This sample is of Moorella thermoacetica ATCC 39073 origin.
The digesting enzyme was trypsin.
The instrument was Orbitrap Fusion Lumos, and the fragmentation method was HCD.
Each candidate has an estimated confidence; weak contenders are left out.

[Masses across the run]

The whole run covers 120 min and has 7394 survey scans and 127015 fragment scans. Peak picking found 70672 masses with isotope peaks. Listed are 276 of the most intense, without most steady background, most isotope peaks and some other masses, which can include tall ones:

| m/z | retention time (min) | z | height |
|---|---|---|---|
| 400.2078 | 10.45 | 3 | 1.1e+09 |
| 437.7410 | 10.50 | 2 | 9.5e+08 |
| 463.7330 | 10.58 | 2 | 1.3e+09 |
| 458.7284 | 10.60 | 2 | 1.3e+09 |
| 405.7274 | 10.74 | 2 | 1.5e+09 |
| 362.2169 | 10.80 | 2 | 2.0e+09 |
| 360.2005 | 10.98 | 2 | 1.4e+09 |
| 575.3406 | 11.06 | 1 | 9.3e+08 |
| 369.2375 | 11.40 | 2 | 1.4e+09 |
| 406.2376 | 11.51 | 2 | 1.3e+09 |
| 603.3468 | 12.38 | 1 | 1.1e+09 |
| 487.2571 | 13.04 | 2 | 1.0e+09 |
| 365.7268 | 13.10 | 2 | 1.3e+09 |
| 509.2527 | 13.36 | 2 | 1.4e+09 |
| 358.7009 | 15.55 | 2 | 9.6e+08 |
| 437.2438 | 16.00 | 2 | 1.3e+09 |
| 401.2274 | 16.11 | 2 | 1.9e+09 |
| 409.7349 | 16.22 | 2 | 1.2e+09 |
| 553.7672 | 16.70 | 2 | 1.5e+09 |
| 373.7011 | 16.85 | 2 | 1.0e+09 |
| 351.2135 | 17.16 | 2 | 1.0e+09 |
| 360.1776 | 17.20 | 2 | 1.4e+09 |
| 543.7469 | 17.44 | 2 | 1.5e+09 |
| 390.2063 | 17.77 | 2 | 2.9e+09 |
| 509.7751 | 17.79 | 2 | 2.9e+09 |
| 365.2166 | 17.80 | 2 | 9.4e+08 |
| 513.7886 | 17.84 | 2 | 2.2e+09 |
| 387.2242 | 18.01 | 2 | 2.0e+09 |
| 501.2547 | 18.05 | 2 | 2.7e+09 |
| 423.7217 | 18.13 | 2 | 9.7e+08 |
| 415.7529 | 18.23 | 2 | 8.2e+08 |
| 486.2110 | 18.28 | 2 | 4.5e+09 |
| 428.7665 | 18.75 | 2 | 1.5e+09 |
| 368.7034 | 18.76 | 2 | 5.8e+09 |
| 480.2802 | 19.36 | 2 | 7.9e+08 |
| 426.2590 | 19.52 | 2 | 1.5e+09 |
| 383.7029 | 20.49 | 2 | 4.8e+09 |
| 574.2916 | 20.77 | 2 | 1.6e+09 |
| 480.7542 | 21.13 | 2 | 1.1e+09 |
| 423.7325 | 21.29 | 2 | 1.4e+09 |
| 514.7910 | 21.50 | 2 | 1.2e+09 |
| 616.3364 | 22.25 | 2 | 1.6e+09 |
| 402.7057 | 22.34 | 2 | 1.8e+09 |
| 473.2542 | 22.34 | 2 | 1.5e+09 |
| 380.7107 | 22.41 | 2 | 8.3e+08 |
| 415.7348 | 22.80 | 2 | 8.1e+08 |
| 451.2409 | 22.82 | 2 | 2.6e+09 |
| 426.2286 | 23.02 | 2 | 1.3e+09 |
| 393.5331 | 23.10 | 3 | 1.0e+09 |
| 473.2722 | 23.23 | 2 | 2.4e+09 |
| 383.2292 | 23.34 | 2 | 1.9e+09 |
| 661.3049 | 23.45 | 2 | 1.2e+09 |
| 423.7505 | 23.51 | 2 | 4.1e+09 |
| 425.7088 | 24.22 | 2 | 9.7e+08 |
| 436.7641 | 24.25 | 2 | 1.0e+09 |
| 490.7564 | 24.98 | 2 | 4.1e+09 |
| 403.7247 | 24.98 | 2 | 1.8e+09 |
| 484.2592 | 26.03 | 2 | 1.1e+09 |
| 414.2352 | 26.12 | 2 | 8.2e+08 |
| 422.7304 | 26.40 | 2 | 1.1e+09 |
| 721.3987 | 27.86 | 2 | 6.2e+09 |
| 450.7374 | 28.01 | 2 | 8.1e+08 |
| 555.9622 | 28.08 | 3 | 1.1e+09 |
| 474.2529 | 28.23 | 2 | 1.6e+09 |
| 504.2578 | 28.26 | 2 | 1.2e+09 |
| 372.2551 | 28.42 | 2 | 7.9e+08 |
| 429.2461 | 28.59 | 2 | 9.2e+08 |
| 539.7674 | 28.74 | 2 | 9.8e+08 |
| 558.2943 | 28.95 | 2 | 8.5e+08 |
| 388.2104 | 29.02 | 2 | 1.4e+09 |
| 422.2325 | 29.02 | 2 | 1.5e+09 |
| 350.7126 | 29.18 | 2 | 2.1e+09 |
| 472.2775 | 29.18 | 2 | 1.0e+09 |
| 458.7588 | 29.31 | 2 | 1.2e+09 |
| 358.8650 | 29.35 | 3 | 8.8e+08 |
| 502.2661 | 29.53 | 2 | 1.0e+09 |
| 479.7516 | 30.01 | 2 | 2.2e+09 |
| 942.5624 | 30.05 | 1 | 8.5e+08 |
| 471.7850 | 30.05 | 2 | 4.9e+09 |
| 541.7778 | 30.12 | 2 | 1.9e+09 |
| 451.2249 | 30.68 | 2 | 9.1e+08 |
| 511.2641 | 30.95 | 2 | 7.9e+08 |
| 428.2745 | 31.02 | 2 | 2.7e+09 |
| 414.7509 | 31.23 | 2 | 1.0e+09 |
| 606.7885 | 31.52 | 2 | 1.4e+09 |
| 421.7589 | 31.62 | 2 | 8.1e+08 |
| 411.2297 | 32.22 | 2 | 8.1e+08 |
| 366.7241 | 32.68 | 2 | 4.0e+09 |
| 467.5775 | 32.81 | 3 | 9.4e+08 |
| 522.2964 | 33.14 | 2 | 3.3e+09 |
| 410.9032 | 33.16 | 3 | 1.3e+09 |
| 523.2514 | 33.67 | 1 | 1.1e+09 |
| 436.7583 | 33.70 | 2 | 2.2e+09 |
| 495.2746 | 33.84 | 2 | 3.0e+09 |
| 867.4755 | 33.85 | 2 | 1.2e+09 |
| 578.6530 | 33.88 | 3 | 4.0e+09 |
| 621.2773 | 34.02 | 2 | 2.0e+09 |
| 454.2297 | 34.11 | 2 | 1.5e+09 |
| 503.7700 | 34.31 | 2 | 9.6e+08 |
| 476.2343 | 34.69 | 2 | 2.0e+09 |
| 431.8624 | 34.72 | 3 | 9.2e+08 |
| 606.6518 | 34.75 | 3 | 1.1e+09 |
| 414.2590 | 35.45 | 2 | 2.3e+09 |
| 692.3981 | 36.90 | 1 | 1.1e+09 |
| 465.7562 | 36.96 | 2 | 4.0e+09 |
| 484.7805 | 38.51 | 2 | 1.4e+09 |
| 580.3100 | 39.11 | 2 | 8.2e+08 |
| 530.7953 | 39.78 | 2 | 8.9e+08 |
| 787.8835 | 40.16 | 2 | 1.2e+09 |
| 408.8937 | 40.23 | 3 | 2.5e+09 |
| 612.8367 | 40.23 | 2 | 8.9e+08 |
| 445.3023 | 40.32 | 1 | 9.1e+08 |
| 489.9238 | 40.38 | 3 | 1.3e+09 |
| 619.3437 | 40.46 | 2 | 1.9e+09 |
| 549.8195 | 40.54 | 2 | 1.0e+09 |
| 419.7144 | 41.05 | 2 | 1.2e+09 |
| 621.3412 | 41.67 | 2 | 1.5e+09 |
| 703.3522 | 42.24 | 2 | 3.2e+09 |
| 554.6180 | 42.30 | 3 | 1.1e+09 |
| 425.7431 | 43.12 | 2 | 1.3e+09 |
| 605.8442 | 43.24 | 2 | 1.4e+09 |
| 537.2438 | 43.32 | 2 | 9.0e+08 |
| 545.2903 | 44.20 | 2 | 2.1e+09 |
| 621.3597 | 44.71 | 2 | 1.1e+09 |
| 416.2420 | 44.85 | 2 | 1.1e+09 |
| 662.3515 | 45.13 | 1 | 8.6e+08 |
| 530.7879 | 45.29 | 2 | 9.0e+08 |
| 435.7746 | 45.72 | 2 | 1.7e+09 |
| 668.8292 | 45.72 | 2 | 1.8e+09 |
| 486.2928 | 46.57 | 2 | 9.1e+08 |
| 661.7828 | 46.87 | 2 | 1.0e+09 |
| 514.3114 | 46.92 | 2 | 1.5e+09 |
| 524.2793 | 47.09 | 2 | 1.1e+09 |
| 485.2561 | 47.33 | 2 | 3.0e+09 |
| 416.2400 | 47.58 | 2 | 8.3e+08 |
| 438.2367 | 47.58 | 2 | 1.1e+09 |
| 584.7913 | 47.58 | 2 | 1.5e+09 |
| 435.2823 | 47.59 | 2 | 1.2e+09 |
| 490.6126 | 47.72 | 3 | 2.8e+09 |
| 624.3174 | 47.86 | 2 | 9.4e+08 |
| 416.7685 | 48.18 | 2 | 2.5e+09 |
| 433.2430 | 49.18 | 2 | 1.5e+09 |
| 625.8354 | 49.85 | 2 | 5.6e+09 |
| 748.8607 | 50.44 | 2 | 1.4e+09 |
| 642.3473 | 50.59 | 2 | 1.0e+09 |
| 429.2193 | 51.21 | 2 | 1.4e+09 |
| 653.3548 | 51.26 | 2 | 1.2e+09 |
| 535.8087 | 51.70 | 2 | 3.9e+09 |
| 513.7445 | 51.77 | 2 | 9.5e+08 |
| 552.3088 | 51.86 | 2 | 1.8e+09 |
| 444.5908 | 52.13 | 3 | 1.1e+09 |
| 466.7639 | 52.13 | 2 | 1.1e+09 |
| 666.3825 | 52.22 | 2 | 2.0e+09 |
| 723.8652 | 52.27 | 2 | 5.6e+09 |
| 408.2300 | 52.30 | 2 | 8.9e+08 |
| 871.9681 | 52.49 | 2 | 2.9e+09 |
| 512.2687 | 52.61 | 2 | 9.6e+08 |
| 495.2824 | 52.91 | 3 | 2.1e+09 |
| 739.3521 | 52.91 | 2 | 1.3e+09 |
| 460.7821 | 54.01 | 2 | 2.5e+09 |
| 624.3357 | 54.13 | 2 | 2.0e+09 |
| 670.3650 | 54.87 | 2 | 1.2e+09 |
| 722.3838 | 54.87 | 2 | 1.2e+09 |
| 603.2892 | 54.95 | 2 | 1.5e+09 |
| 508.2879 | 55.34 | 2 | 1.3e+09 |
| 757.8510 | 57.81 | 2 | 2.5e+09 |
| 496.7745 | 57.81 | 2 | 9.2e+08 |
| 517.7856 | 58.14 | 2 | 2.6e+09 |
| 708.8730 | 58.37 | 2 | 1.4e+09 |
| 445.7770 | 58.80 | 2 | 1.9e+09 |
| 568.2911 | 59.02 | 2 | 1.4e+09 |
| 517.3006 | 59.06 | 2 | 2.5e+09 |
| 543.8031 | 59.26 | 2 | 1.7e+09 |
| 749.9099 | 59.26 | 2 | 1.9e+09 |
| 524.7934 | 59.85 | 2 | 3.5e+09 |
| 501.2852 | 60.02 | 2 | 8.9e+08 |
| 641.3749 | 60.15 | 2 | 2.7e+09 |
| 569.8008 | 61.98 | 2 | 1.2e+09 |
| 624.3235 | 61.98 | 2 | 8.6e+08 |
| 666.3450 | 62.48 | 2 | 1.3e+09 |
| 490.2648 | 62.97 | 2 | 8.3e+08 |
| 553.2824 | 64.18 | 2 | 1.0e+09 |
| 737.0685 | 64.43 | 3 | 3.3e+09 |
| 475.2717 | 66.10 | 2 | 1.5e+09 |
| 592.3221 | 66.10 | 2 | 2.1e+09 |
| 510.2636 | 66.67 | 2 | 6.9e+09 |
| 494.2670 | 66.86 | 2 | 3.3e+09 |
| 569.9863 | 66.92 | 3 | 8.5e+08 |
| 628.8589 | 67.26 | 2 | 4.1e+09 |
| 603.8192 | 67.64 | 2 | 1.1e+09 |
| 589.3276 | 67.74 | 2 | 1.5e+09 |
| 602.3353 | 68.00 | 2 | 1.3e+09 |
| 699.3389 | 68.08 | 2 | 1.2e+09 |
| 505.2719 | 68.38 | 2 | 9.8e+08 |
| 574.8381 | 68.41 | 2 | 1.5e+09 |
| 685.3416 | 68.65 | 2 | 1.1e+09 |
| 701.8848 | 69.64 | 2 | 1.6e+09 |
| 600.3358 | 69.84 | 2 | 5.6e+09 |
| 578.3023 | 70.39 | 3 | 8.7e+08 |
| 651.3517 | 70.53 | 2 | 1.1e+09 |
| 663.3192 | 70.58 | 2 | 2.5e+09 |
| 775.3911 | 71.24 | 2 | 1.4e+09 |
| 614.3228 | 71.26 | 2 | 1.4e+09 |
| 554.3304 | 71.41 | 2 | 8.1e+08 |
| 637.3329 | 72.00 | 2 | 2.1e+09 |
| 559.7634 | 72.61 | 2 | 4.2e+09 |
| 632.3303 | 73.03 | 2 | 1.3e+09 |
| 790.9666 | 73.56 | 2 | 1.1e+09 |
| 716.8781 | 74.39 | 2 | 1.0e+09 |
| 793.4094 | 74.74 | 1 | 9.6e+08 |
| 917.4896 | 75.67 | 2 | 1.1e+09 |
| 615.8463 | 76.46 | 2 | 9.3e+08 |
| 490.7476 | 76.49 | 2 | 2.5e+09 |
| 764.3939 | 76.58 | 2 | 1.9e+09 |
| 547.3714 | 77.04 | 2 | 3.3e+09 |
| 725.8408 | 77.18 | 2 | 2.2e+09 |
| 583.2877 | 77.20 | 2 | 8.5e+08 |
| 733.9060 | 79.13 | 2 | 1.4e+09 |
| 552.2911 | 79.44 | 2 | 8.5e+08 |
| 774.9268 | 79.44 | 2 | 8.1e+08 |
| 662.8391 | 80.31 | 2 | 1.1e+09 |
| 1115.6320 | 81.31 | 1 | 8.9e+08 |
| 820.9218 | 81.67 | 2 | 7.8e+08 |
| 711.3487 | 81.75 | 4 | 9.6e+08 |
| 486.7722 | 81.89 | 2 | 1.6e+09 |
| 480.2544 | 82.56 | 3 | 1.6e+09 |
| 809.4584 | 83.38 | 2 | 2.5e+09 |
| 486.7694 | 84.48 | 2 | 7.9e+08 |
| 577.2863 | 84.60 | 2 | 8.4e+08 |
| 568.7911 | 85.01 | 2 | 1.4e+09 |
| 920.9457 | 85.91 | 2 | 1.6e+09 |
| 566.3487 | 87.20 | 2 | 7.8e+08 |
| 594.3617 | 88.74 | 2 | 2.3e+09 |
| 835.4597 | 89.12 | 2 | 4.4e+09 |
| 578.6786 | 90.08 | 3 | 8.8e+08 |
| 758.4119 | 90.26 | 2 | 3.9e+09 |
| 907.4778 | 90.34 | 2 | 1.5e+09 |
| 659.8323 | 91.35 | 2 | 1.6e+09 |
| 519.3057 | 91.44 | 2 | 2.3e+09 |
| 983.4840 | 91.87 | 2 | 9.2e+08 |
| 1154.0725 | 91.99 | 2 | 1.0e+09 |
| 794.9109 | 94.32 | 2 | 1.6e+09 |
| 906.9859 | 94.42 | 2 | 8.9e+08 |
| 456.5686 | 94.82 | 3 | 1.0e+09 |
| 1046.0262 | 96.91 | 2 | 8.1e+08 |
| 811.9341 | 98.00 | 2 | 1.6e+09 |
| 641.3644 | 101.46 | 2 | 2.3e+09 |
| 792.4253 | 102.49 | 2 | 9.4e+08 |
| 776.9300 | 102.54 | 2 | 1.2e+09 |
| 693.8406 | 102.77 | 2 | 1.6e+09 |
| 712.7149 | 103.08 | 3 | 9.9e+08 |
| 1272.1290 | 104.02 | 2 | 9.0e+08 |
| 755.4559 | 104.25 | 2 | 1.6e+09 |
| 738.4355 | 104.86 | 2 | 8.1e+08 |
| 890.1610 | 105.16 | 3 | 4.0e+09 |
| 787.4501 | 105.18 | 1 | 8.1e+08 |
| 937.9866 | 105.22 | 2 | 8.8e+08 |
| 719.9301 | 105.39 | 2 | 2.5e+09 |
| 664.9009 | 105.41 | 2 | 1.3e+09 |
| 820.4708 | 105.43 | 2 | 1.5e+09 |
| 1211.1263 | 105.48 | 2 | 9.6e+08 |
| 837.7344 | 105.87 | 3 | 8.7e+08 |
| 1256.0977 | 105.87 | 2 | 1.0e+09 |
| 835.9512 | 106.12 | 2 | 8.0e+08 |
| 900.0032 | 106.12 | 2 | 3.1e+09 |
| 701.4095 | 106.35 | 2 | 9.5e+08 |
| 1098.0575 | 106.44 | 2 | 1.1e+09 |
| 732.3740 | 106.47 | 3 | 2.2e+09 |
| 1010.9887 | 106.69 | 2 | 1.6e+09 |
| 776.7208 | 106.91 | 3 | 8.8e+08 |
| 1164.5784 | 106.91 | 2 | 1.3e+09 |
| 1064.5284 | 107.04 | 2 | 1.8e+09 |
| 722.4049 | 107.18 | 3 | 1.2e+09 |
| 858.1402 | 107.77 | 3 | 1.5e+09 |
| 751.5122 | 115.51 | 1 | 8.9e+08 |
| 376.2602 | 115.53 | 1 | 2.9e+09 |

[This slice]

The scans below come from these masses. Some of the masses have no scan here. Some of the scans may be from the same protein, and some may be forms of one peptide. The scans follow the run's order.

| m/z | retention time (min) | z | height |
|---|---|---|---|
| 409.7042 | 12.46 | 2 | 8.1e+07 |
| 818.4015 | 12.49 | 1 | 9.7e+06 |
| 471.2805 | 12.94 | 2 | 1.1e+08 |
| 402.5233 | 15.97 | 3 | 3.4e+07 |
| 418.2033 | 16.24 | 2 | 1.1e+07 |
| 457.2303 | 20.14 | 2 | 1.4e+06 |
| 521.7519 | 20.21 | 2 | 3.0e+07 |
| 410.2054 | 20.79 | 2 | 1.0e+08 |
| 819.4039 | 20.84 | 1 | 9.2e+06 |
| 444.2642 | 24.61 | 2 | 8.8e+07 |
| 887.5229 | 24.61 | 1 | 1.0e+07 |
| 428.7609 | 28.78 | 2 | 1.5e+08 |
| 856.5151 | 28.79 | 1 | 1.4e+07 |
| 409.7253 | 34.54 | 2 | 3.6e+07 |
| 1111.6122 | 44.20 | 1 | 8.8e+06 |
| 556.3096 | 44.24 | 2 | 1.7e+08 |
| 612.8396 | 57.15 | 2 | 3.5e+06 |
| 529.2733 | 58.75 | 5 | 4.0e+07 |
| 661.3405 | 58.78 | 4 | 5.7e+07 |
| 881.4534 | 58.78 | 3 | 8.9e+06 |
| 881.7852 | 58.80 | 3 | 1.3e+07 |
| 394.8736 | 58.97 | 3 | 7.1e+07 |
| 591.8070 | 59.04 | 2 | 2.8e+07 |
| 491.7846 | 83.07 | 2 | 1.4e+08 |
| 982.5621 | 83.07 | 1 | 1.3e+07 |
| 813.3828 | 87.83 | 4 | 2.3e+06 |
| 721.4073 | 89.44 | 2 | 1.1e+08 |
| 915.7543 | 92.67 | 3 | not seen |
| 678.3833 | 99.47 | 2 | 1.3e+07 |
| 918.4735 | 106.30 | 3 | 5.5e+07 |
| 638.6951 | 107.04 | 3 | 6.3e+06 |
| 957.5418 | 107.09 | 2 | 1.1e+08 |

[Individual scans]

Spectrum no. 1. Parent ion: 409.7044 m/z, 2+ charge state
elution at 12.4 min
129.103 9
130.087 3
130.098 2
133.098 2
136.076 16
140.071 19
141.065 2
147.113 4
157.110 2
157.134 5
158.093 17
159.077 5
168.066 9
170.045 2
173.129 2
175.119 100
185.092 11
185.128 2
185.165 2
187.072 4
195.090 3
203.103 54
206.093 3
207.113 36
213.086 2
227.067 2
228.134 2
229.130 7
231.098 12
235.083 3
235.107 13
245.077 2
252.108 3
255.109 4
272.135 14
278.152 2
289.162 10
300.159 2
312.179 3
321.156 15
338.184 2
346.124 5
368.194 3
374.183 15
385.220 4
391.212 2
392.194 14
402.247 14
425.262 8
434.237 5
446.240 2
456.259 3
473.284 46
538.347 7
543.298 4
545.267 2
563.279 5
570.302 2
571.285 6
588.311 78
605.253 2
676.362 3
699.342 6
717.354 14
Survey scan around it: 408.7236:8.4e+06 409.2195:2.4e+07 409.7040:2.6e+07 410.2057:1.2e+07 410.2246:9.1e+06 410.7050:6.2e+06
Best match: TEDALNR
Conf.: 0.99
Explained peaks: 175.119 -> y_1 | 289.162 -> y_2 | 402.247 -> y_3 | 473.284 -> y_4 | 588.311 -> y_5 | 717.354 -> y_6 | 231.098 -> b_2 | 346.124 -> b_3 | 157.110 -> y_1-H2O | 158.093 -> y_1-NH3 | 272.135 -> y_2-NH3 | 385.220 -> y_3-NH3 | 456.259 -> y_4-NH3 | 570.302 -> y_5-H2O | 571.285 -> y_5-NH3 | 699.342 -> y_6-H2O | 213.086 -> b_2-H2O | 203.103 -> a_2 | 157.134 -> int AL-CO | 159.077 -> int DA-CO | 185.128 -> int AL | 187.072 -> int DA | 227.067 -> int ED-H2O | 228.134 -> int LN | 245.077 -> int ED | 300.159 -> int DAL

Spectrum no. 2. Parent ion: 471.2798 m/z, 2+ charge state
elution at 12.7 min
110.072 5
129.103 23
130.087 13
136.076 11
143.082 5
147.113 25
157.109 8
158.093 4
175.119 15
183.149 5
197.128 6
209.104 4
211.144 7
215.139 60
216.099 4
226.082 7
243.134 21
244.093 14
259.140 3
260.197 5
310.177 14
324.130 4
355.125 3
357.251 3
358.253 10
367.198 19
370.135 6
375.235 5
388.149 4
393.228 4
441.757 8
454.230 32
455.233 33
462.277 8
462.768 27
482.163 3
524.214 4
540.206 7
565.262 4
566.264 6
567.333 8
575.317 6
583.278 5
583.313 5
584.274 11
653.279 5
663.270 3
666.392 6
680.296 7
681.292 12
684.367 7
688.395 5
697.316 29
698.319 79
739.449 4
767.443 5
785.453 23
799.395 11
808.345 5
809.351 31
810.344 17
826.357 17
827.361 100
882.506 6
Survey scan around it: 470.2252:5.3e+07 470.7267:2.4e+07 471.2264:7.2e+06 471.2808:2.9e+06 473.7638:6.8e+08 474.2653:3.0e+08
Best match: RPLAEVTR
Conf.: 0.90
Explained peaks: 175.119 -> y_1 | 375.235 -> y_3 | 575.317 -> y_5 | 688.395 -> y_6 | 785.453 -> y_7 | 393.228 -> y_7²⁺ | 666.392 -> b_6 | 767.443 -> b_7 | 157.109 -> y_1-H2O | 158.093 -> y_1-NH3 | 259.140 -> y_2-NH3 | 739.449 -> a_7 | 462.277 -> precursor-H2O²⁺ | 462.768 -> precursor-NH3²⁺
Likely interfering peptide: IENESGYK (2+), giving 147.113 -> y_1 | 243.134 -> b_2 | 310.177 -> y_2 | 367.198 -> y_3 | 454.230 -> y_4 | 583.278 -> y_5 | 697.316 -> y_6 | 826.357 -> y_7

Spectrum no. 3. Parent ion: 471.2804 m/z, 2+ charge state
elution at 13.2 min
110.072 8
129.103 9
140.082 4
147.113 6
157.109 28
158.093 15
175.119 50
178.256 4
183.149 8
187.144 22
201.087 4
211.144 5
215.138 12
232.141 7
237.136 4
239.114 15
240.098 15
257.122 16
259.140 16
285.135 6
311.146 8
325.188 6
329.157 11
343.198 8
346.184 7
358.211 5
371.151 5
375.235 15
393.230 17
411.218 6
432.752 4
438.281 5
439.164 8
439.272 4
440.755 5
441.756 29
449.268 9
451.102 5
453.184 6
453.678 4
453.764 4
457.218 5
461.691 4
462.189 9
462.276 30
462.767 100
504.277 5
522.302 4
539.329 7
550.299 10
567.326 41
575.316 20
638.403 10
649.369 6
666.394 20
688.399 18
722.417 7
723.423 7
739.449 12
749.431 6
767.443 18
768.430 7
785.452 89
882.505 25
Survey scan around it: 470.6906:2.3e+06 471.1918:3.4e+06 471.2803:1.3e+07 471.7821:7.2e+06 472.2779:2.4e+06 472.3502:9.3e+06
The same precursor as scan 2 and at about the same time. The peaks in common include that scan's b_6, b_7, y_1, y_3, y_5, y_6, y_7 and y_7²⁺.
Best match: RPLAEVTR
Conf.: 0.99
Explained peaks: 175.119 -> y_1 | 375.235 -> y_3 | 504.277 -> y_4 | 575.316 -> y_5 | 688.399 -> y_6 | 785.452 -> y_7 | 393.230 -> y_7²⁺ | 438.281 -> b_4 | 567.326 -> b_5 | 666.394 -> b_6 | 767.443 -> b_7 | 157.109 -> y_1-H2O | 158.093 -> y_1-NH3 | 259.140 -> y_2-NH3 | 358.211 -> y_3-NH3 | 768.430 -> y_7-NH3 | 237.136 -> b_2-NH3 | 550.299 -> b_5-NH3 | 649.369 -> b_6-NH3 | 325.188 -> b_6-NH3²⁺ | 749.431 -> b_7-H2O | 539.329 -> a_5 | 638.403 -> a_6 | 739.449 -> a_7 | 462.276 -> precursor-H2O²⁺ | 462.767 -> precursor-NH3²⁺ | 183.149 -> int PL-CO | 201.087 -> int AE | 211.144 -> int PL

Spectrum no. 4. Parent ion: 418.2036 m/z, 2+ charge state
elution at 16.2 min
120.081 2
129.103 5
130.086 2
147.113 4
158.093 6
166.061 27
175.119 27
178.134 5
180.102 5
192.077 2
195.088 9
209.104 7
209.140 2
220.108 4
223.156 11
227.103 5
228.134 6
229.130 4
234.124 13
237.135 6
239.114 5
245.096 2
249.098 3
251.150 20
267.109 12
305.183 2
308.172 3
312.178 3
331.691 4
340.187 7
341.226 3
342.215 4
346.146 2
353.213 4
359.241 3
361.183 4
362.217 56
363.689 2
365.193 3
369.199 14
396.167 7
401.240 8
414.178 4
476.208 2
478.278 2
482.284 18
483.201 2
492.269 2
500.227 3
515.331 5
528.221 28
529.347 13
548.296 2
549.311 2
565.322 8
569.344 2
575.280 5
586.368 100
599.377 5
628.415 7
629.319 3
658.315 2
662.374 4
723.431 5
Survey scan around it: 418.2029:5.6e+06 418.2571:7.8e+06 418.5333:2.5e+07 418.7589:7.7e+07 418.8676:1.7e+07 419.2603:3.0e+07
Best match: LM[Oxidation]VDEGR
Conf.: 0.90
Explained peaks: 175.119 -> y_1 | 361.183 -> y_3 | 476.208 -> y_4 | 575.280 -> y_5 | 158.093 -> y_1-NH3 | 658.315 -> y_6-CH4SO
Likely interfering peptide: HEFNPM[Oxidation]LGHR (3+), giving 267.109 -> b_2 | 312.178 -> y_2 | 369.199 -> y_3 | 414.178 -> b_3 | 482.284 -> y_4 | 528.221 -> b_4 | 629.319 -> y_5

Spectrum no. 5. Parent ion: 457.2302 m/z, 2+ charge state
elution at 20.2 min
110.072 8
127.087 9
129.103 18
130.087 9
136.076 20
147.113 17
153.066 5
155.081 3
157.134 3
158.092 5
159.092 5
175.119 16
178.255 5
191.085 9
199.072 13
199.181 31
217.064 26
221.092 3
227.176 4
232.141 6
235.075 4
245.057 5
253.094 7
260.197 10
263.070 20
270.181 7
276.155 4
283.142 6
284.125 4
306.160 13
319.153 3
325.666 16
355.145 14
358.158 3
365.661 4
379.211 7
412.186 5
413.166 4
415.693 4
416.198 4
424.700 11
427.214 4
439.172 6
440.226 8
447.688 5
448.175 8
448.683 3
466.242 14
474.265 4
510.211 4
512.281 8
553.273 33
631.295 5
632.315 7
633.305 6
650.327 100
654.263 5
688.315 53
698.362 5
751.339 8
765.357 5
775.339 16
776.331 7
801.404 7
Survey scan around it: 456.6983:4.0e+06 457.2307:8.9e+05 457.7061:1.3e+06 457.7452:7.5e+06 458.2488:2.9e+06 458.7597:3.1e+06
Best match: GSAWHDIK
Conf.: 0.65
Other candidates: other, 0.35
Explained peaks: 147.113 -> y_1 | 260.197 -> y_2 | 512.281 -> y_4 | 698.362 -> y_5 | 654.263 -> b_6 | 129.103 -> y_1-H2O | 130.087 -> y_1-NH3 | 110.072 -> H immonium | 159.092 -> W immonium

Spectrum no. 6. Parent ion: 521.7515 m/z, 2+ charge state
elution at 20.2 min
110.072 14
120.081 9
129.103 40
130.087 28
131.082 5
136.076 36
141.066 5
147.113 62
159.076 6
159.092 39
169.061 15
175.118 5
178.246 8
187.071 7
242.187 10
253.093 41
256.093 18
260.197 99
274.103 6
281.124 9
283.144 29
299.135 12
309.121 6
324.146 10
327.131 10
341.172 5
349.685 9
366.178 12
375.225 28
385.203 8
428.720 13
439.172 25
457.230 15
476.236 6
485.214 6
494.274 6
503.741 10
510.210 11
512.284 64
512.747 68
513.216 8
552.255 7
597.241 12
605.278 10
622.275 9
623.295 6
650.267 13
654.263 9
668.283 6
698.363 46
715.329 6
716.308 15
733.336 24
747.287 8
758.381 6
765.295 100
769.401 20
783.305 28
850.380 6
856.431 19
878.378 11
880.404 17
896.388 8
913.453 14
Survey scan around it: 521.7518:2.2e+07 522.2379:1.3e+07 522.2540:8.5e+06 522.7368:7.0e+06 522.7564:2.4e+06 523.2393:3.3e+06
Best match: EGSAWHDIK
Conf.: 0.99
Explained peaks: 147.113 -> y_1 | 260.197 -> y_2 | 375.225 -> y_3 | 512.284 -> y_4 | 698.363 -> y_5 | 349.685 -> y_5²⁺ | 769.401 -> y_6 | 385.203 -> y_6²⁺ | 856.431 -> y_7 | 428.720 -> y_7²⁺ | 913.453 -> y_8 | 457.230 -> y_8²⁺ | 187.071 -> b_2 | 274.103 -> b_3 | 668.283 -> b_6 | 783.305 -> b_7 | 896.388 -> b_8 | 129.103 -> y_1-H2O | 130.087 -> y_1-NH3 | 242.187 -> y_2-H2O | 494.274 -> y_4-H2O | 341.172 -> y_5-NH3²⁺ | 169.061 -> b_2-H2O | 256.093 -> b_3-H2O | 327.131 -> b_4-H2O | 650.267 -> b_6-H2O | 765.295 -> b_7-H2O | 878.378 -> b_8-H2O | 159.076 -> a_2 | 512.747 -> precursor-H2O²⁺ | 253.093 -> int HD | 324.146 -> int WH | 366.178 -> int HDI | 439.172 -> int WHD | 510.210 -> int AWHD | 552.255 -> int WHDI | 110.072 -> H immonium | 159.092 -> W immonium
Likely interfering peptide: YFQEEAEK (2+), giving 476.236 -> y_4 | 605.278 -> y_5 | 733.336 -> y_6 | 880.404 -> y_7

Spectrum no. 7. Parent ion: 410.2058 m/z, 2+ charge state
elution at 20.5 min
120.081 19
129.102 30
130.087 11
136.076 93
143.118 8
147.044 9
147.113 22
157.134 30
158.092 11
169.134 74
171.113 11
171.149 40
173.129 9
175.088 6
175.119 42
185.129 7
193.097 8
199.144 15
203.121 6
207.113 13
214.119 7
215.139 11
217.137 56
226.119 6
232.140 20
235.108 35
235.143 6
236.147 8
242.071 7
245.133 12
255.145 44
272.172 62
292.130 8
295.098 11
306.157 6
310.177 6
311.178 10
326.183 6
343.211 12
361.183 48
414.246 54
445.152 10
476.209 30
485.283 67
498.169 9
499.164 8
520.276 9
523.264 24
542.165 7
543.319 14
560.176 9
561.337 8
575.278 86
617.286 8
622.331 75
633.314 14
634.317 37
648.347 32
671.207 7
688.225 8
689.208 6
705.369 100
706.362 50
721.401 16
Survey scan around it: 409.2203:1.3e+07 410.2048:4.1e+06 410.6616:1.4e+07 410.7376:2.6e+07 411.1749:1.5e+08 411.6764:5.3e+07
Compared with scan 4, the neutral mass is about 16.00 Da lighter. Recurring here: scan 4's y_1, y_3, y_4 and y_5.
Best match: LMVDEGR
Conf.: 0.95
Explained peaks: 175.119 -> y_1 | 232.140 -> y_2 | 361.183 -> y_3 | 476.209 -> y_4 | 575.278 -> y_5 | 245.133 -> b_2 | 158.092 -> y_1-NH3 | 217.137 -> a_2

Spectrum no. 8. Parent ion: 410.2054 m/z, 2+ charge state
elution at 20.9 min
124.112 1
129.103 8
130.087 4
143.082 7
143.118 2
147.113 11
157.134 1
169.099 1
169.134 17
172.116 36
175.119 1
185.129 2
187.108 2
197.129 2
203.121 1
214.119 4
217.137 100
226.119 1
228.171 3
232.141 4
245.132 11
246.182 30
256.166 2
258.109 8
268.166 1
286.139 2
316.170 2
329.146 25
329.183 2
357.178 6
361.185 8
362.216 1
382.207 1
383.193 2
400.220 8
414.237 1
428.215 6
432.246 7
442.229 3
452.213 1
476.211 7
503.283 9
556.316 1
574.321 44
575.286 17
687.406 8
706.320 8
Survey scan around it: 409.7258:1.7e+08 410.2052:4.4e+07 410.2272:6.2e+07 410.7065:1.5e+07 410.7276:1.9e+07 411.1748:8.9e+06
The same precursor as scan 7 and at about the same time. Recurring here: that scan's b_2, y_1, y_2, y_3 and y_4.
Best match: LMVDEGR
Conf.: 0.99
Explained peaks: 175.119 -> y_1 | 232.141 -> y_2 | 361.185 -> y_3 | 476.211 -> y_4 | 706.320 -> y_6 | 245.132 -> b_2 | 217.137 -> a_2
Likely interfering peptide: MIAAADVK (2+), giving 147.113 -> y_1 | 246.182 -> y_2 | 316.170 -> b_3 | 432.246 -> y_4 | 503.283 -> y_5 | 574.321 -> y_6 | 687.406 -> y_7

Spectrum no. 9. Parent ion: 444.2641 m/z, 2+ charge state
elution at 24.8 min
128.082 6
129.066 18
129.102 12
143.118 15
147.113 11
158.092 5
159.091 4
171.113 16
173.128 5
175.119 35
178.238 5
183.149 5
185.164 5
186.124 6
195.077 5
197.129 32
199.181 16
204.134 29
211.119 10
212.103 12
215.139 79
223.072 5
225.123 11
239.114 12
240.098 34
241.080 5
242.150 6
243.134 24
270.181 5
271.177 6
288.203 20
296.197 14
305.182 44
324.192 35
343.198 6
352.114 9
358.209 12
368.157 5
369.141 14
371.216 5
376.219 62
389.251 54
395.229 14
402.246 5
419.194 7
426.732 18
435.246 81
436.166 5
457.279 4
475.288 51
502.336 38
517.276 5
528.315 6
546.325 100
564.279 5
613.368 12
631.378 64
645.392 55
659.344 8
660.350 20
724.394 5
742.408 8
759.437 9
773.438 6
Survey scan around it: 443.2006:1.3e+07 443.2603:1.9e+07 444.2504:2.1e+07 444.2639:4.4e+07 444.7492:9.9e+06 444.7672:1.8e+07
Best match: ELVAVATGK
Conf.: 0.99
Explained peaks: 147.113 -> y_1 | 204.134 -> y_2 | 305.182 -> y_3 | 376.219 -> y_4 | 475.288 -> y_5 | 546.325 -> y_6 | 645.392 -> y_7 | 243.134 -> b_2 | 129.102 -> y_1-H2O | 186.124 -> y_2-H2O | 358.209 -> y_4-H2O | 457.279 -> y_5-H2O | 528.315 -> y_6-H2O | 225.123 -> b_2-H2O | 324.192 -> b_3-H2O | 395.229 -> b_4-H2O | 215.139 -> a_2 | 143.118 -> int VA-CO | 171.113 -> int VA | 242.150 -> int AVA | 270.181 -> int VAV | 343.198 -> int AVAT
Likely interfering peptide: QQELTLR (2+), giving 175.119 -> y_1 | 288.203 -> y_2 | 389.251 -> y_3 | 502.336 -> y_4 | 631.378 -> y_5 | 759.437 -> y_6

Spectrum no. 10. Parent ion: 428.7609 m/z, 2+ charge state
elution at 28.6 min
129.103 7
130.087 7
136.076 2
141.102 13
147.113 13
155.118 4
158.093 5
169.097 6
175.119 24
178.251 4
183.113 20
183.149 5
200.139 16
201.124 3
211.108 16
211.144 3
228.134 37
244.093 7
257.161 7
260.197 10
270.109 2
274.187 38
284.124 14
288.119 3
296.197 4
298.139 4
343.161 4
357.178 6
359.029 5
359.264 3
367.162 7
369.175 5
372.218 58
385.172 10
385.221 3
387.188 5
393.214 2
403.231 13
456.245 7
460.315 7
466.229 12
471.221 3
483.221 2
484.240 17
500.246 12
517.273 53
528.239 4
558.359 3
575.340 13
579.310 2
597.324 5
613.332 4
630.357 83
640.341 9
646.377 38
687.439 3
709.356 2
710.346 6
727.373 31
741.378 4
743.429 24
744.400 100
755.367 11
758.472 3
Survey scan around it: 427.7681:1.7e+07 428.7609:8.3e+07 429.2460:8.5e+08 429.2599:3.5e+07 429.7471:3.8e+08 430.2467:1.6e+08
Best match: LPADTVIK
Conf.: 0.99
Explained peaks: 147.113 -> y_1 | 260.197 -> y_2 | 359.264 -> y_3 | 460.315 -> y_4 | 575.340 -> y_5 | 646.377 -> y_6 | 743.429 -> y_7 | 372.218 -> y_7²⁺ | 211.144 -> b_2 | 597.324 -> b_6 | 129.103 -> y_1-H2O | 130.087 -> y_1-NH3 | 579.310 -> b_6-H2O | 183.149 -> a_2 | 270.109 -> int ADT-H2O | 284.124 -> int PAD | 288.119 -> int ADT | 385.172 -> int PADT | 387.188 -> int ADTV | 484.240 -> int PADTV
Likely interfering peptide: ININEVR (2+), giving 175.119 -> y_1 | 228.134 -> b_2 | 274.187 -> y_2 | 403.231 -> y_3 | 517.273 -> y_4 | 630.357 -> y_5 | 744.400 -> y_6

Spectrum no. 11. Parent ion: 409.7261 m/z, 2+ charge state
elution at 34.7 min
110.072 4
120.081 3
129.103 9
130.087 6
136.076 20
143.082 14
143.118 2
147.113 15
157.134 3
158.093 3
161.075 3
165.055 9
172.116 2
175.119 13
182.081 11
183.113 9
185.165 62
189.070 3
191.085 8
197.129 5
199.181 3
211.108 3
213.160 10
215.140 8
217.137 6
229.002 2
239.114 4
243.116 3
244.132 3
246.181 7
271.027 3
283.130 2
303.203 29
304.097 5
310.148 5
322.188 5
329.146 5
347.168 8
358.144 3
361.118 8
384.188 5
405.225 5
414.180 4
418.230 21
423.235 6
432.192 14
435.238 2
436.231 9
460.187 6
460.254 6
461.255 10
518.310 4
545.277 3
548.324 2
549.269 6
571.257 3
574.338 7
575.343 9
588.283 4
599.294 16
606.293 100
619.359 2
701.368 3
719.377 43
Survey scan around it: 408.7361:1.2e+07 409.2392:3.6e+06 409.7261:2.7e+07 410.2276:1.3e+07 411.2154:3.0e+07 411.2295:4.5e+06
Best match: VLGMDGVK
Conf.: 0.99
Explained peaks: 147.113 -> y_1 | 246.181 -> y_2 | 303.203 -> y_3 | 418.230 -> y_4 | 549.269 -> y_5 | 606.293 -> y_6 | 719.377 -> y_7 | 213.160 -> b_2 | 129.103 -> y_1-H2O | 130.087 -> y_1-NH3 | 588.283 -> y_6-H2O | 701.368 -> y_7-H2O | 185.165 -> a_2 | 161.075 -> int GM-CO | 189.070 -> int GM | 304.097 -> int GMD | 361.118 -> int GMDG

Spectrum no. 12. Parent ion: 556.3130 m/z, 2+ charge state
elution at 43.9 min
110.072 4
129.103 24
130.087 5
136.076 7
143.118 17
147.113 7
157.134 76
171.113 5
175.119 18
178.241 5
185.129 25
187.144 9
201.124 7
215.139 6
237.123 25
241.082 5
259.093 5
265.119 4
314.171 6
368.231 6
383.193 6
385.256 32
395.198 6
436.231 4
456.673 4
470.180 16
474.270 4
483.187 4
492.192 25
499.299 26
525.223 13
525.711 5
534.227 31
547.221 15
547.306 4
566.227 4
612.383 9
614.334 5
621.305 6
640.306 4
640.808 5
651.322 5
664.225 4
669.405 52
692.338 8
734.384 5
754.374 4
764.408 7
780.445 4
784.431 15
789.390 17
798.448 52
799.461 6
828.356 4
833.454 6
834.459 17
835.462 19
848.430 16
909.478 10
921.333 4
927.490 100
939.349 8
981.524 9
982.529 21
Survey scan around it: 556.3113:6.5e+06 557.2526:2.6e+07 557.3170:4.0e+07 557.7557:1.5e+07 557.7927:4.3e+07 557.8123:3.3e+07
Best match: AIEEGLNPIR
Conf.: 0.90
Explained peaks: 175.119 -> y_1 | 385.256 -> y_3 | 499.299 -> y_4 | 612.383 -> y_5 | 669.405 -> y_6 | 798.448 -> y_7 | 927.490 -> y_8 | 185.129 -> b_2 | 314.171 -> b_3 | 368.231 -> y_3-NH3 | 780.445 -> y_7-H2O | 909.478 -> y_8-H2O | 157.134 -> a_2 | 547.306 -> precursor-H2O²⁺ | 143.118 -> int GL-CO | 171.113 -> int GL | 241.082 -> int EE-H2O | 259.093 -> int EE
Likely interfering peptide: TYNLM[Oxidation]IGER (2+), giving 265.119 -> b_2 | 474.270 -> y_4 | 621.305 -> y_5 | 734.384 -> y_6 | 848.430 -> y_7

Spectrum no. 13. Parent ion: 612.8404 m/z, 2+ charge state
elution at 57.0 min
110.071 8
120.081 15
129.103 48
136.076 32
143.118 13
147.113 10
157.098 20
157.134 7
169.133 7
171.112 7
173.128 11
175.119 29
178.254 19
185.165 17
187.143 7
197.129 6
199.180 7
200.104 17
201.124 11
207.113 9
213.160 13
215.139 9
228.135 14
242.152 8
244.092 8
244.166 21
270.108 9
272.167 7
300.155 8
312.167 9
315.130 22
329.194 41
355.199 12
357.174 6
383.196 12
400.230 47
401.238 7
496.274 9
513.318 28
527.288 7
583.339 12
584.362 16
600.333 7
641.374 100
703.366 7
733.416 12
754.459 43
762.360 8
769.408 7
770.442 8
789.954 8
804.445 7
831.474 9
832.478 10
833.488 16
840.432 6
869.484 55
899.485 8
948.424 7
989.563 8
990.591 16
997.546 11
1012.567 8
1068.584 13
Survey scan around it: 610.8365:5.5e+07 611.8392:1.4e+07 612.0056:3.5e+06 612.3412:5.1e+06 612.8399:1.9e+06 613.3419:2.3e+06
Best match: GVAQDLGAIAPGR
Conf.: 0.99
Explained peaks: 175.119 -> y_1 | 329.194 -> y_3 | 400.230 -> y_4 | 513.318 -> y_5 | 641.374 -> y_7 | 754.459 -> y_8 | 869.484 -> y_9 | 997.546 -> y_10 | 1068.584 -> y_11 | 157.098 -> b_2 | 228.135 -> b_3 | 312.167 -> y_3-NH3 | 129.103 -> a_2 | 143.118 -> int VA-CO | 171.112 -> int VA | 200.104 -> int AQ | 242.152 -> int LGA | 244.092 -> int QD | 315.130 -> int AQD

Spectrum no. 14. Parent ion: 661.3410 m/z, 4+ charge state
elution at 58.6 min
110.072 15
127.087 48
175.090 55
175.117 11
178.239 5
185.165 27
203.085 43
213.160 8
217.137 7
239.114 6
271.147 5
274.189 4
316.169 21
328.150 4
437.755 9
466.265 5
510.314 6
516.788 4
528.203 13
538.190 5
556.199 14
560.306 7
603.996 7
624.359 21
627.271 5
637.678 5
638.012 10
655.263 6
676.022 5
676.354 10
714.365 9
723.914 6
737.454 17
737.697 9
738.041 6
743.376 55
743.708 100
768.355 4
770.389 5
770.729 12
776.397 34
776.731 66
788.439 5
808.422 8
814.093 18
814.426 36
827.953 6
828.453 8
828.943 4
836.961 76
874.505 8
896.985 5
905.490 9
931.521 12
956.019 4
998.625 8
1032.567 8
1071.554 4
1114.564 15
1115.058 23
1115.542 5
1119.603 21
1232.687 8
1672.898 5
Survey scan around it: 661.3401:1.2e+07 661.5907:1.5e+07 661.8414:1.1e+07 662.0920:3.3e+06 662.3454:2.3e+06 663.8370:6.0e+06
Best match: AMLVSDDTHPETLLSTGHLNHVVR
Conf.: 0.99
Explained peaks: 175.117 -> y_1 | 274.189 -> y_2 | 510.314 -> y_4 | 624.359 -> y_5 | 874.505 -> y_7 | 437.755 -> y_7²⁺ | 931.521 -> y_8 | 466.265 -> y_8²⁺ | 1032.567 -> y_9 | 516.788 -> y_9²⁺ | 1119.603 -> y_10 | 560.306 -> y_10²⁺ | 1232.687 -> y_11 | 723.914 -> y_13²⁺ | 788.439 -> y_14²⁺ | 836.961 -> y_15²⁺ | 905.490 -> y_16²⁺ | 603.996 -> y_16³⁺ | 956.019 -> y_17²⁺ | 637.678 -> y_17³⁺ | 676.022 -> y_18³⁺ | 714.365 -> y_19³⁺ | 1114.564 -> y_20²⁺ | 743.376 -> y_20³⁺ | 776.397 -> y_21³⁺ | 814.093 -> y_22³⁺ | 203.085 -> b_2 | 316.169 -> b_3 | 827.953 -> y_15-H2O²⁺ | 828.453 -> y_15-NH3²⁺ | 896.985 -> y_16-NH3²⁺ | 175.090 -> a_2 | 185.165 -> int LV-CO | 213.160 -> int LV | 239.114 -> int TH | 328.150 -> int PET | 110.072 -> H immonium | 638.012 -> y_17³⁺ M+1 | 676.354 -> y_18³⁺ M+1 | 743.708 -> y_20³⁺ M+1 | 776.731 -> y_21³⁺ M+1 | 814.426 -> y_22³⁺ M+1 | 1115.058 -> y_20²⁺ M+1

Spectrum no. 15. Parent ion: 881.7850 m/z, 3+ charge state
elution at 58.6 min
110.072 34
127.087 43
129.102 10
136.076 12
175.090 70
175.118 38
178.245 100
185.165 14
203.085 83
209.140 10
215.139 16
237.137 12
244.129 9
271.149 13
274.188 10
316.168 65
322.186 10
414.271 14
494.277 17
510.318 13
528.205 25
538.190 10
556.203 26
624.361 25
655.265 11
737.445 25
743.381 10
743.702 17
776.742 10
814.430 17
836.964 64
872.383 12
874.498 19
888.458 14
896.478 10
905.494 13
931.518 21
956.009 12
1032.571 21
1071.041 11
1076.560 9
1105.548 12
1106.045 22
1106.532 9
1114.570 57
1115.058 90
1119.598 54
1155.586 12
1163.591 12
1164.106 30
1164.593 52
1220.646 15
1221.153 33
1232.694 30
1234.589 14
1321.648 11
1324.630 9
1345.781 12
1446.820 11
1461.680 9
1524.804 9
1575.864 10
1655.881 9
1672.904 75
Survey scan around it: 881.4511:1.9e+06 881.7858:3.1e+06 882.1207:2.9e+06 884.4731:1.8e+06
Best match: AMLVSDDTHPETLLSTGHLNHVVR isolated at M+1
Conf.: 0.99
Explained peaks: 175.118 -> y_1 | 274.188 -> y_2 | 510.318 -> y_4 | 624.361 -> y_5 | 737.445 -> y_6 | 874.498 -> y_7 | 931.518 -> y_8 | 1032.571 -> y_9 | 1119.598 -> y_10 | 1232.694 -> y_11 | 1345.781 -> y_12 | 1446.820 -> y_13 | 1575.864 -> y_14 | 1672.904 -> y_15 | 836.964 -> y_15²⁺ | 905.494 -> y_16²⁺ | 956.009 -> y_17²⁺ | 1071.041 -> y_19²⁺ | 1114.570 -> y_20²⁺ | 1164.106 -> y_21²⁺ | 1220.646 -> y_22²⁺ | 203.085 -> b_2 | 316.168 -> b_3 | 1655.881 -> y_15-NH3 | 896.478 -> y_16-H2O²⁺ | 1105.548 -> y_20-H2O²⁺ | 1106.045 -> y_20-NH3²⁺ | 1155.586 -> y_21-NH3²⁺ | 175.090 -> a_2 | 209.140 -> int HV-CO | 215.139 -> int TL | 237.137 -> int HV | 110.072 -> H immonium | 1221.153 -> y_22²⁺ M+1

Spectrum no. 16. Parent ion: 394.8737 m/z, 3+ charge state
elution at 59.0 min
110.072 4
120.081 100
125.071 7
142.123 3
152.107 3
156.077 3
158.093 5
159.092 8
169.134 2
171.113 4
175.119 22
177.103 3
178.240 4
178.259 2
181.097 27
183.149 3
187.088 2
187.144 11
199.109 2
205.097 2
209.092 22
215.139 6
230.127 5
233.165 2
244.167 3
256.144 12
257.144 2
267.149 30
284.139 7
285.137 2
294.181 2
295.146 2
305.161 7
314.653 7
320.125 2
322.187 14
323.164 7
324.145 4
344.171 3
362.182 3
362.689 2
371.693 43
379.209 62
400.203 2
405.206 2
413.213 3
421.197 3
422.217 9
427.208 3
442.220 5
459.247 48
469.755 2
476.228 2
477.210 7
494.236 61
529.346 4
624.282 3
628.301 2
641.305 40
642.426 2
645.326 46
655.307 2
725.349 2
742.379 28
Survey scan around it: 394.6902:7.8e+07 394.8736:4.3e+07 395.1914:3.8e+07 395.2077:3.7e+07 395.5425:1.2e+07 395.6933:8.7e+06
Best match: EPLTPWHFR
Conf.: 0.99
Explained peaks: 175.119 -> y_1 | 322.187 -> y_2 | 459.247 -> y_3 | 230.127 -> y_3²⁺ | 645.326 -> y_4 | 323.164 -> y_4²⁺ | 742.379 -> y_5 | 371.693 -> y_5²⁺ | 422.217 -> y_6²⁺ | 158.093 -> y_1-NH3 | 305.161 -> y_2-NH3 | 442.220 -> y_3-NH3 | 628.301 -> y_4-NH3 | 314.653 -> y_4-NH3²⁺ | 725.349 -> y_5-NH3 | 413.213 -> y_6-H2O²⁺ | 469.755 -> y_7-H2O²⁺ | 209.092 -> b_2-H2O | 199.109 -> a_2 | 187.144 -> int LT-CO | 215.139 -> int LT | 256.144 -> int PW-CO | 284.139 -> int PW | 285.137 -> int HF | 324.145 -> int WH | 421.197 -> int PWH | 110.072 -> H immonium | 120.081 -> F immonium | 159.092 -> W immonium

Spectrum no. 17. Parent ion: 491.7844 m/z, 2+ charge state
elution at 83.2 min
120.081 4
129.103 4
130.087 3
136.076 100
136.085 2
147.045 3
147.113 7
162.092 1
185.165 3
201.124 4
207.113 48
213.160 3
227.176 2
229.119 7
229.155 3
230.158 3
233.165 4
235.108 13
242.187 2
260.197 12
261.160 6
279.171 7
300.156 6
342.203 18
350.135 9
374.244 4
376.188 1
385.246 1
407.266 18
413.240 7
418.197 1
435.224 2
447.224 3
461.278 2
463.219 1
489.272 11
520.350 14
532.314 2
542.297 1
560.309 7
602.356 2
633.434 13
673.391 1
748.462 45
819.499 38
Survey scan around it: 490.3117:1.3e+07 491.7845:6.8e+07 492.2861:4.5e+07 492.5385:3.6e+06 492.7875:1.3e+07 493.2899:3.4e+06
Best match: YADILFLK
Conf.: 0.99
Explained peaks: 147.113 -> y_1 | 260.197 -> y_2 | 407.266 -> y_3 | 520.350 -> y_4 | 633.434 -> y_5 | 748.462 -> y_6 | 819.499 -> y_7 | 235.108 -> b_2 | 350.135 -> b_3 | 463.219 -> b_4 | 129.103 -> y_1-H2O | 130.087 -> y_1-NH3 | 242.187 -> y_2-H2O | 207.113 -> a_2 | 435.224 -> a_4 | 201.124 -> int DI-CO | 227.176 -> int IL | 229.119 -> int DI | 233.165 -> int LF-CO | 261.160 -> int LF | 300.156 -> int ADI | 342.203 -> int DIL | 374.244 -> int ILF | 413.240 -> int ADIL | 489.272 -> int DILF | 120.081 -> F immonium | 136.076 -> Y immonium

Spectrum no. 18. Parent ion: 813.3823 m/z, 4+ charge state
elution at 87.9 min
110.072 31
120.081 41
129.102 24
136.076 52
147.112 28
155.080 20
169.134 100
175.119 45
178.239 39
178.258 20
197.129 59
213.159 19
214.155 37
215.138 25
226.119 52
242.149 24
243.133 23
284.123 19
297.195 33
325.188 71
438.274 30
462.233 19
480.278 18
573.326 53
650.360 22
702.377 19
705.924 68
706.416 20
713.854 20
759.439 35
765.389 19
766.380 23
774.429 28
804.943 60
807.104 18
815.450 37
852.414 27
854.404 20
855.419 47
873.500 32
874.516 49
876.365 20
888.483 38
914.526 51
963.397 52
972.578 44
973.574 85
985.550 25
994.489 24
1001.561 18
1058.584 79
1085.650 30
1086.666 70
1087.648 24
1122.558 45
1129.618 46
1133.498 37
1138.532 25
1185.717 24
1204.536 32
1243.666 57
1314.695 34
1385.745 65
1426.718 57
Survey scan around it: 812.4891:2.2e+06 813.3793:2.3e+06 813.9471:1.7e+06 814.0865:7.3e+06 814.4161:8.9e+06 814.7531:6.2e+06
Best match: PITGHFAMPADFQGLAGYTAAGISSC[Carbamidomethyl]HESTR
Conf.: 0.60
Other candidates: other, 0.40
Explained peaks: 175.119 -> y_1 | 876.365 -> y_7 | 963.397 -> y_8 | 1133.498 -> y_10 | 1204.536 -> y_11 | 855.419 -> b_8 | 1138.532 -> b_11 | 110.072 -> H immonium | 120.081 -> F immonium | 136.076 -> Y immonium

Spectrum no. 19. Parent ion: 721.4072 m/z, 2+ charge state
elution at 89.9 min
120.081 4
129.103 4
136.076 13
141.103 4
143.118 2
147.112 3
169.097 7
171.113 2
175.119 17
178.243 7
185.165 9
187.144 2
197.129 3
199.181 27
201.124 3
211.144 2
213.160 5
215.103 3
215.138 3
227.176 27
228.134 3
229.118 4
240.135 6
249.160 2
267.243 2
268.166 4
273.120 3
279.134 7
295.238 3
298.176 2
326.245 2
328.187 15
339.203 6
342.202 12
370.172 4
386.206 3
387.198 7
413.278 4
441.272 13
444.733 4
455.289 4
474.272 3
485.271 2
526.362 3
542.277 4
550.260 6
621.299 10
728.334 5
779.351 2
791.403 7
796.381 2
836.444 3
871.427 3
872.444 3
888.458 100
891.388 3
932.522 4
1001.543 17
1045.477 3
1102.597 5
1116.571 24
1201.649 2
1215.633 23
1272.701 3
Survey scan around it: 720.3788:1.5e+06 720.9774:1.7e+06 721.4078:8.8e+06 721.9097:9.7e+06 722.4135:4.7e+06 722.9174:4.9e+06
Best match: LLVDLPAVAYPDR
Conf.: 0.99
Explained peaks: 175.119 -> y_1 | 387.198 -> y_3 | 550.260 -> y_4 | 621.299 -> y_5 | 791.403 -> y_7 | 888.458 -> y_8 | 444.733 -> y_8²⁺ | 1001.543 -> y_9 | 1116.571 -> y_10 | 1215.633 -> y_11 | 227.176 -> b_2 | 326.245 -> b_3 | 441.272 -> b_4 | 273.120 -> y_2-NH3 | 370.172 -> y_3-NH3 | 871.427 -> y_8-NH3 | 199.181 -> a_2 | 413.278 -> a_4 | 141.103 -> int PA-CO | 143.118 -> int AV-CO | 169.097 -> int PA | 171.113 -> int AV | 185.165 -> int LV-CO | 201.124 -> int DL-CO | 211.144 -> int LP | 213.160 -> int LV | 215.103 -> int VD | 229.118 -> int DL | 268.166 -> int PAV | 328.187 -> int LVD | 339.203 -> int PAVA | 136.076 -> Y immonium

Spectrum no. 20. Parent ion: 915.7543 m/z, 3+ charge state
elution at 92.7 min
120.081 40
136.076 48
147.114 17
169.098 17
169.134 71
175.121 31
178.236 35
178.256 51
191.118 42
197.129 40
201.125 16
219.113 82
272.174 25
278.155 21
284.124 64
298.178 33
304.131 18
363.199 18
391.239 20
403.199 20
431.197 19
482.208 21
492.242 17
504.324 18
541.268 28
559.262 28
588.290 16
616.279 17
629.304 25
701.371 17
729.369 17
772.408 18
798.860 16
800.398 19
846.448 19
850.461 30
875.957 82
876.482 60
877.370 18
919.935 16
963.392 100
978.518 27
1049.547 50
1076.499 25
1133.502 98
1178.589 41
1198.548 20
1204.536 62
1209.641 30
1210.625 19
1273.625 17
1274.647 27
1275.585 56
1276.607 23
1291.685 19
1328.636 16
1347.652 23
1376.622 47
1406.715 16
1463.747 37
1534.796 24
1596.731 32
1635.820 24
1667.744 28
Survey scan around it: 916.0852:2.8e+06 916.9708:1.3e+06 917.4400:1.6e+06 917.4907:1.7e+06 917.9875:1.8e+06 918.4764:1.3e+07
Best match: FAMPADFQGLAGYTAAGISSC[Carbamidomethyl]HESTR
Conf.: 0.99
Explained peaks: 175.121 -> y_1 | 363.199 -> y_3 | 492.242 -> y_4 | 629.304 -> y_5 | 963.392 -> y_8 | 482.208 -> y_8²⁺ | 1076.499 -> y_9 | 1133.502 -> y_10 | 1204.536 -> y_11 | 1275.585 -> y_12 | 1376.622 -> y_13 | 1596.731 -> y_15 | 798.860 -> y_15²⁺ | 1667.744 -> y_16 | 1198.548 -> y_23²⁺ | 219.113 -> b_2 | 191.118 -> a_2 | 284.124 -> int PAD | 120.081 -> F immonium | 136.076 -> Y immonium

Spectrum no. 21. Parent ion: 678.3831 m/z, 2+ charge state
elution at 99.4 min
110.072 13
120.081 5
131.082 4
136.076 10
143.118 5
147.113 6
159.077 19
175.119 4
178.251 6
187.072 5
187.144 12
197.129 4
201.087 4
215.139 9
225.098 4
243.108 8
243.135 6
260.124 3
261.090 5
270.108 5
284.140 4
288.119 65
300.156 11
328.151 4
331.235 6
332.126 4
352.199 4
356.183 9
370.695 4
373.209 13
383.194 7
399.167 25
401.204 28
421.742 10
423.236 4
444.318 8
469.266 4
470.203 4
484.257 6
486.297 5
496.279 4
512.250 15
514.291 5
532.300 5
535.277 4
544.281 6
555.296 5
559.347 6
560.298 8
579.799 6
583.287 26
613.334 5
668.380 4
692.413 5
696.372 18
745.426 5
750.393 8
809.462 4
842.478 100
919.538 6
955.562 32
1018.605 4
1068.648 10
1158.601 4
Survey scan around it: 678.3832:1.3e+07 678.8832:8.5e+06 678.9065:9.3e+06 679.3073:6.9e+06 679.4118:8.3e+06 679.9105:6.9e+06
Best match: TGEILPWDIAIK
Conf.: 0.99
Explained peaks: 147.113 -> y_1 | 331.235 -> y_3 | 444.318 -> y_4 | 559.347 -> y_5 | 745.426 -> y_6 | 842.478 -> y_7 | 421.742 -> y_7²⁺ | 955.562 -> y_8 | 1068.648 -> y_9 | 159.077 -> b_2 | 288.119 -> b_3 | 401.204 -> b_4 | 514.291 -> b_5 | 270.108 -> b_3-H2O | 383.194 -> b_4-H2O | 496.279 -> b_5-H2O | 131.082 -> a_2 | 260.124 -> a_3 | 373.209 -> a_4 | 187.072 -> int GE | 215.139 -> int EI-CO | 243.135 -> int EI | 284.140 -> int PW | 300.156 -> int GEI | 399.167 -> int PWD | 512.250 -> int LPWD | 583.287 -> int PWDIA | 696.372 -> int PWDIAI

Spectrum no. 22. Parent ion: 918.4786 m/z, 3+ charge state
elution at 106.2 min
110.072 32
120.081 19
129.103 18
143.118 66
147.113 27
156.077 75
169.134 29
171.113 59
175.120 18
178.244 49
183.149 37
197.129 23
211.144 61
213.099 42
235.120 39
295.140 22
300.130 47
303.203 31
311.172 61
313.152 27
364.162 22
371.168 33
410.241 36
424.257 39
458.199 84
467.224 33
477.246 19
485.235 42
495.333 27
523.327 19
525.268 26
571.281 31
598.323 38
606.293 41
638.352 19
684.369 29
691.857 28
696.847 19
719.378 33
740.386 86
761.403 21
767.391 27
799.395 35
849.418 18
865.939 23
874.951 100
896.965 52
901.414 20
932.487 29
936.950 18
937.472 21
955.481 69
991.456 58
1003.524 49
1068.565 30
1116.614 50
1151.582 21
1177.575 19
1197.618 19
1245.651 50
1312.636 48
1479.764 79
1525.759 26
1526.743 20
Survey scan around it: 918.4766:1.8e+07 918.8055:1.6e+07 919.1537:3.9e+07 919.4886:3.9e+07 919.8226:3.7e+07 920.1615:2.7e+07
Compared with scan 11, this peptide measures about 1934.98 Da heavier. The peaks in common include scan 11's y_1, y_3, y_6 and y_7.
Best match: AVLPGGTTAIFMDPHEIANVLGMDGVK
Conf.: 0.90
Explained peaks: 147.113 -> y_1 | 303.203 -> y_3 | 606.293 -> y_6 | 719.378 -> y_7 | 932.487 -> y_9 | 1003.524 -> y_10 | 1116.614 -> y_11 | 1245.651 -> y_12 | 691.857 -> y_13²⁺ | 1479.764 -> y_14 | 740.386 -> y_14²⁺ | 936.950 -> y_17²⁺ | 171.113 -> b_2 | 129.103 -> y_1-H2O | 143.118 -> a_2 | 313.152 -> int PGGT | 364.162 -> int PHE | 477.246 -> int PHEI | 485.235 -> int PGGTTA | 110.072 -> H immonium | 120.081 -> F immonium

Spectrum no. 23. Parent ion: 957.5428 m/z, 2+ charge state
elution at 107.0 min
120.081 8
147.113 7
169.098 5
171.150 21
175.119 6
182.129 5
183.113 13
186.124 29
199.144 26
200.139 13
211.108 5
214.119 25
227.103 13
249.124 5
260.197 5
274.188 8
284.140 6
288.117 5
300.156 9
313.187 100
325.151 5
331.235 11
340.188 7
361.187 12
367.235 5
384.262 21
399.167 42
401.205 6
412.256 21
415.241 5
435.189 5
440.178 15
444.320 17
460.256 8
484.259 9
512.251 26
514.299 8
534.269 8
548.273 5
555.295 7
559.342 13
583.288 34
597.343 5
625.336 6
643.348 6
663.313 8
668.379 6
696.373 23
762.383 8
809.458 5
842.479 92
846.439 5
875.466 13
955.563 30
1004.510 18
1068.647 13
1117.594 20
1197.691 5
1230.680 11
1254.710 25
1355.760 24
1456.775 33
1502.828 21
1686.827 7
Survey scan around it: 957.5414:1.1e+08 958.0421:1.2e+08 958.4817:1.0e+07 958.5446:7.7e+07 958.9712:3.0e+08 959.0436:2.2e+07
Compared with scan 21, this peptide measures about 558.32 Da heavier. Shared peaks include that scan's y_1, y_3, y_4, y_5, y_7, y_8 and y_9. Moved by the same mass: that scan's b_3 to 846.439 (b_8 here).
Best match: VVNVFTGEILPWDIAIK
Conf.: 0.99
Explained peaks: 147.113 -> y_1 | 260.197 -> y_2 | 331.235 -> y_3 | 444.320 -> y_4 | 559.342 -> y_5 | 842.479 -> y_7 | 955.563 -> y_8 | 1068.647 -> y_9 | 1197.691 -> y_10 | 1254.710 -> y_11 | 1502.828 -> y_13 | 199.144 -> b_2 | 313.187 -> b_3 | 412.256 -> b_4 | 846.439 -> b_8 | 643.348 -> b_6-NH3 | 171.150 -> a_2 | 384.262 -> a_4 | 186.124 -> int VN-CO | 214.119 -> int VN | 249.124 -> int FT | 284.140 -> int PW | 288.117 -> int TGE | 300.156 -> int GEI | 361.187 -> int NVF | 399.167 -> int PWD | 401.205 -> int TGEI | 435.189 -> int FTGE | 460.256 -> int VNVF | 512.251 -> int LPWD | 583.288 -> int PWDIA | 696.373 -> int PWDIAI | 120.081 -> F immonium

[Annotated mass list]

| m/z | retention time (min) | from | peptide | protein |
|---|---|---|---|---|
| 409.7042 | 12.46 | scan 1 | TEDALNR | ade |
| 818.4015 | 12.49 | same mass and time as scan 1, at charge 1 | TEDALNR | ade |
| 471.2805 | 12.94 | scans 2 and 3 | RPLAEVTR | ade |
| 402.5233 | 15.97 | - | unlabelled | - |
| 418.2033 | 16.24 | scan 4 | LM[Oxidation]VDEGR | ade |
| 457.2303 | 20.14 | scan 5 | GSAWHDIK (uncertain) | ade, if the peptide is right |
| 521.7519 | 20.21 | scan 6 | EGSAWHDIK | ade |
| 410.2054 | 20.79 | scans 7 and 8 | LMVDEGR | ade |
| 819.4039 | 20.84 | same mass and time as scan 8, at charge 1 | LMVDEGR | ade |
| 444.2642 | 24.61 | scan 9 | ELVAVATGK | ade |
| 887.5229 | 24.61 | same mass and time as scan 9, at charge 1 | ELVAVATGK | ade |
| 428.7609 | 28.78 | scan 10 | LPADTVIK | ade |
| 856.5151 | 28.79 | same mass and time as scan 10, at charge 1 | LPADTVIK | ade |
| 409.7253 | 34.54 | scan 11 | VLGMDGVK | ade |
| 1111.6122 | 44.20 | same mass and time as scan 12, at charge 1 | AIEEGLNPIR | ade |
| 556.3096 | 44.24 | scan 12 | AIEEGLNPIR | ade |
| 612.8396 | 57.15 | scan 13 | GVAQDLGAIAPGR | ade |
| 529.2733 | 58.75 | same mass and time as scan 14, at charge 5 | AMLVSDDTHPETLLSTGHLNHVVR | ade |
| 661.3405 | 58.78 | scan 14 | AMLVSDDTHPETLLSTGHLNHVVR | ade |
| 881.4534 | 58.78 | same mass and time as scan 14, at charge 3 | AMLVSDDTHPETLLSTGHLNHVVR | ade |
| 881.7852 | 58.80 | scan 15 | AMLVSDDTHPETLLSTGHLNHVVR isolated at M+1 | ade |
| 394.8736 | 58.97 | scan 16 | EPLTPWHFR | ade |
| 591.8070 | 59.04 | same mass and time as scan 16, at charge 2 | EPLTPWHFR | ade |
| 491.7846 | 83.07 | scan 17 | YADILFLK | ade |
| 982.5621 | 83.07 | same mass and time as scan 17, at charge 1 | YADILFLK | ade |
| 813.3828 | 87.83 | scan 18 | PITGHFAMPADFQGLAGYTAAGISSC[Carbamidomethyl]HESTR (uncertain) | ade, if the peptide is right |
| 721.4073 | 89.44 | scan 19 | LLVDLPAVAYPDR | ade |
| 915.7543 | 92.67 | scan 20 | FAMPADFQGLAGYTAAGISSC[Carbamidomethyl]HESTR | ade |
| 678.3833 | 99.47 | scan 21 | TGEILPWDIAIK | ade |
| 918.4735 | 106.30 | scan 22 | AVLPGGTTAIFMDPHEIANVLGMDGVK | ade |
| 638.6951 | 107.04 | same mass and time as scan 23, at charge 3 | VVNVFTGEILPWDIAIK | ade |
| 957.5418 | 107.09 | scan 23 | VVNVFTGEILPWDIAIK | ade |

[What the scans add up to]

- Scans 1, 2, 3, 4, 6, 7, 8, 9, 10, 11, 12, 13, 14, 15, 16, 17, 19, 20, 21, 22 and 23: 17 peptides of Adenine deaminase (ade, Q2RL95). These scans cover residues 6-30, 34-50, 102-135, 213-245, 256-264, 280-303, 305-314, 328-348, 371-383 and 392-400 of its 596 residues. Scans 5 and 18 may belong here too.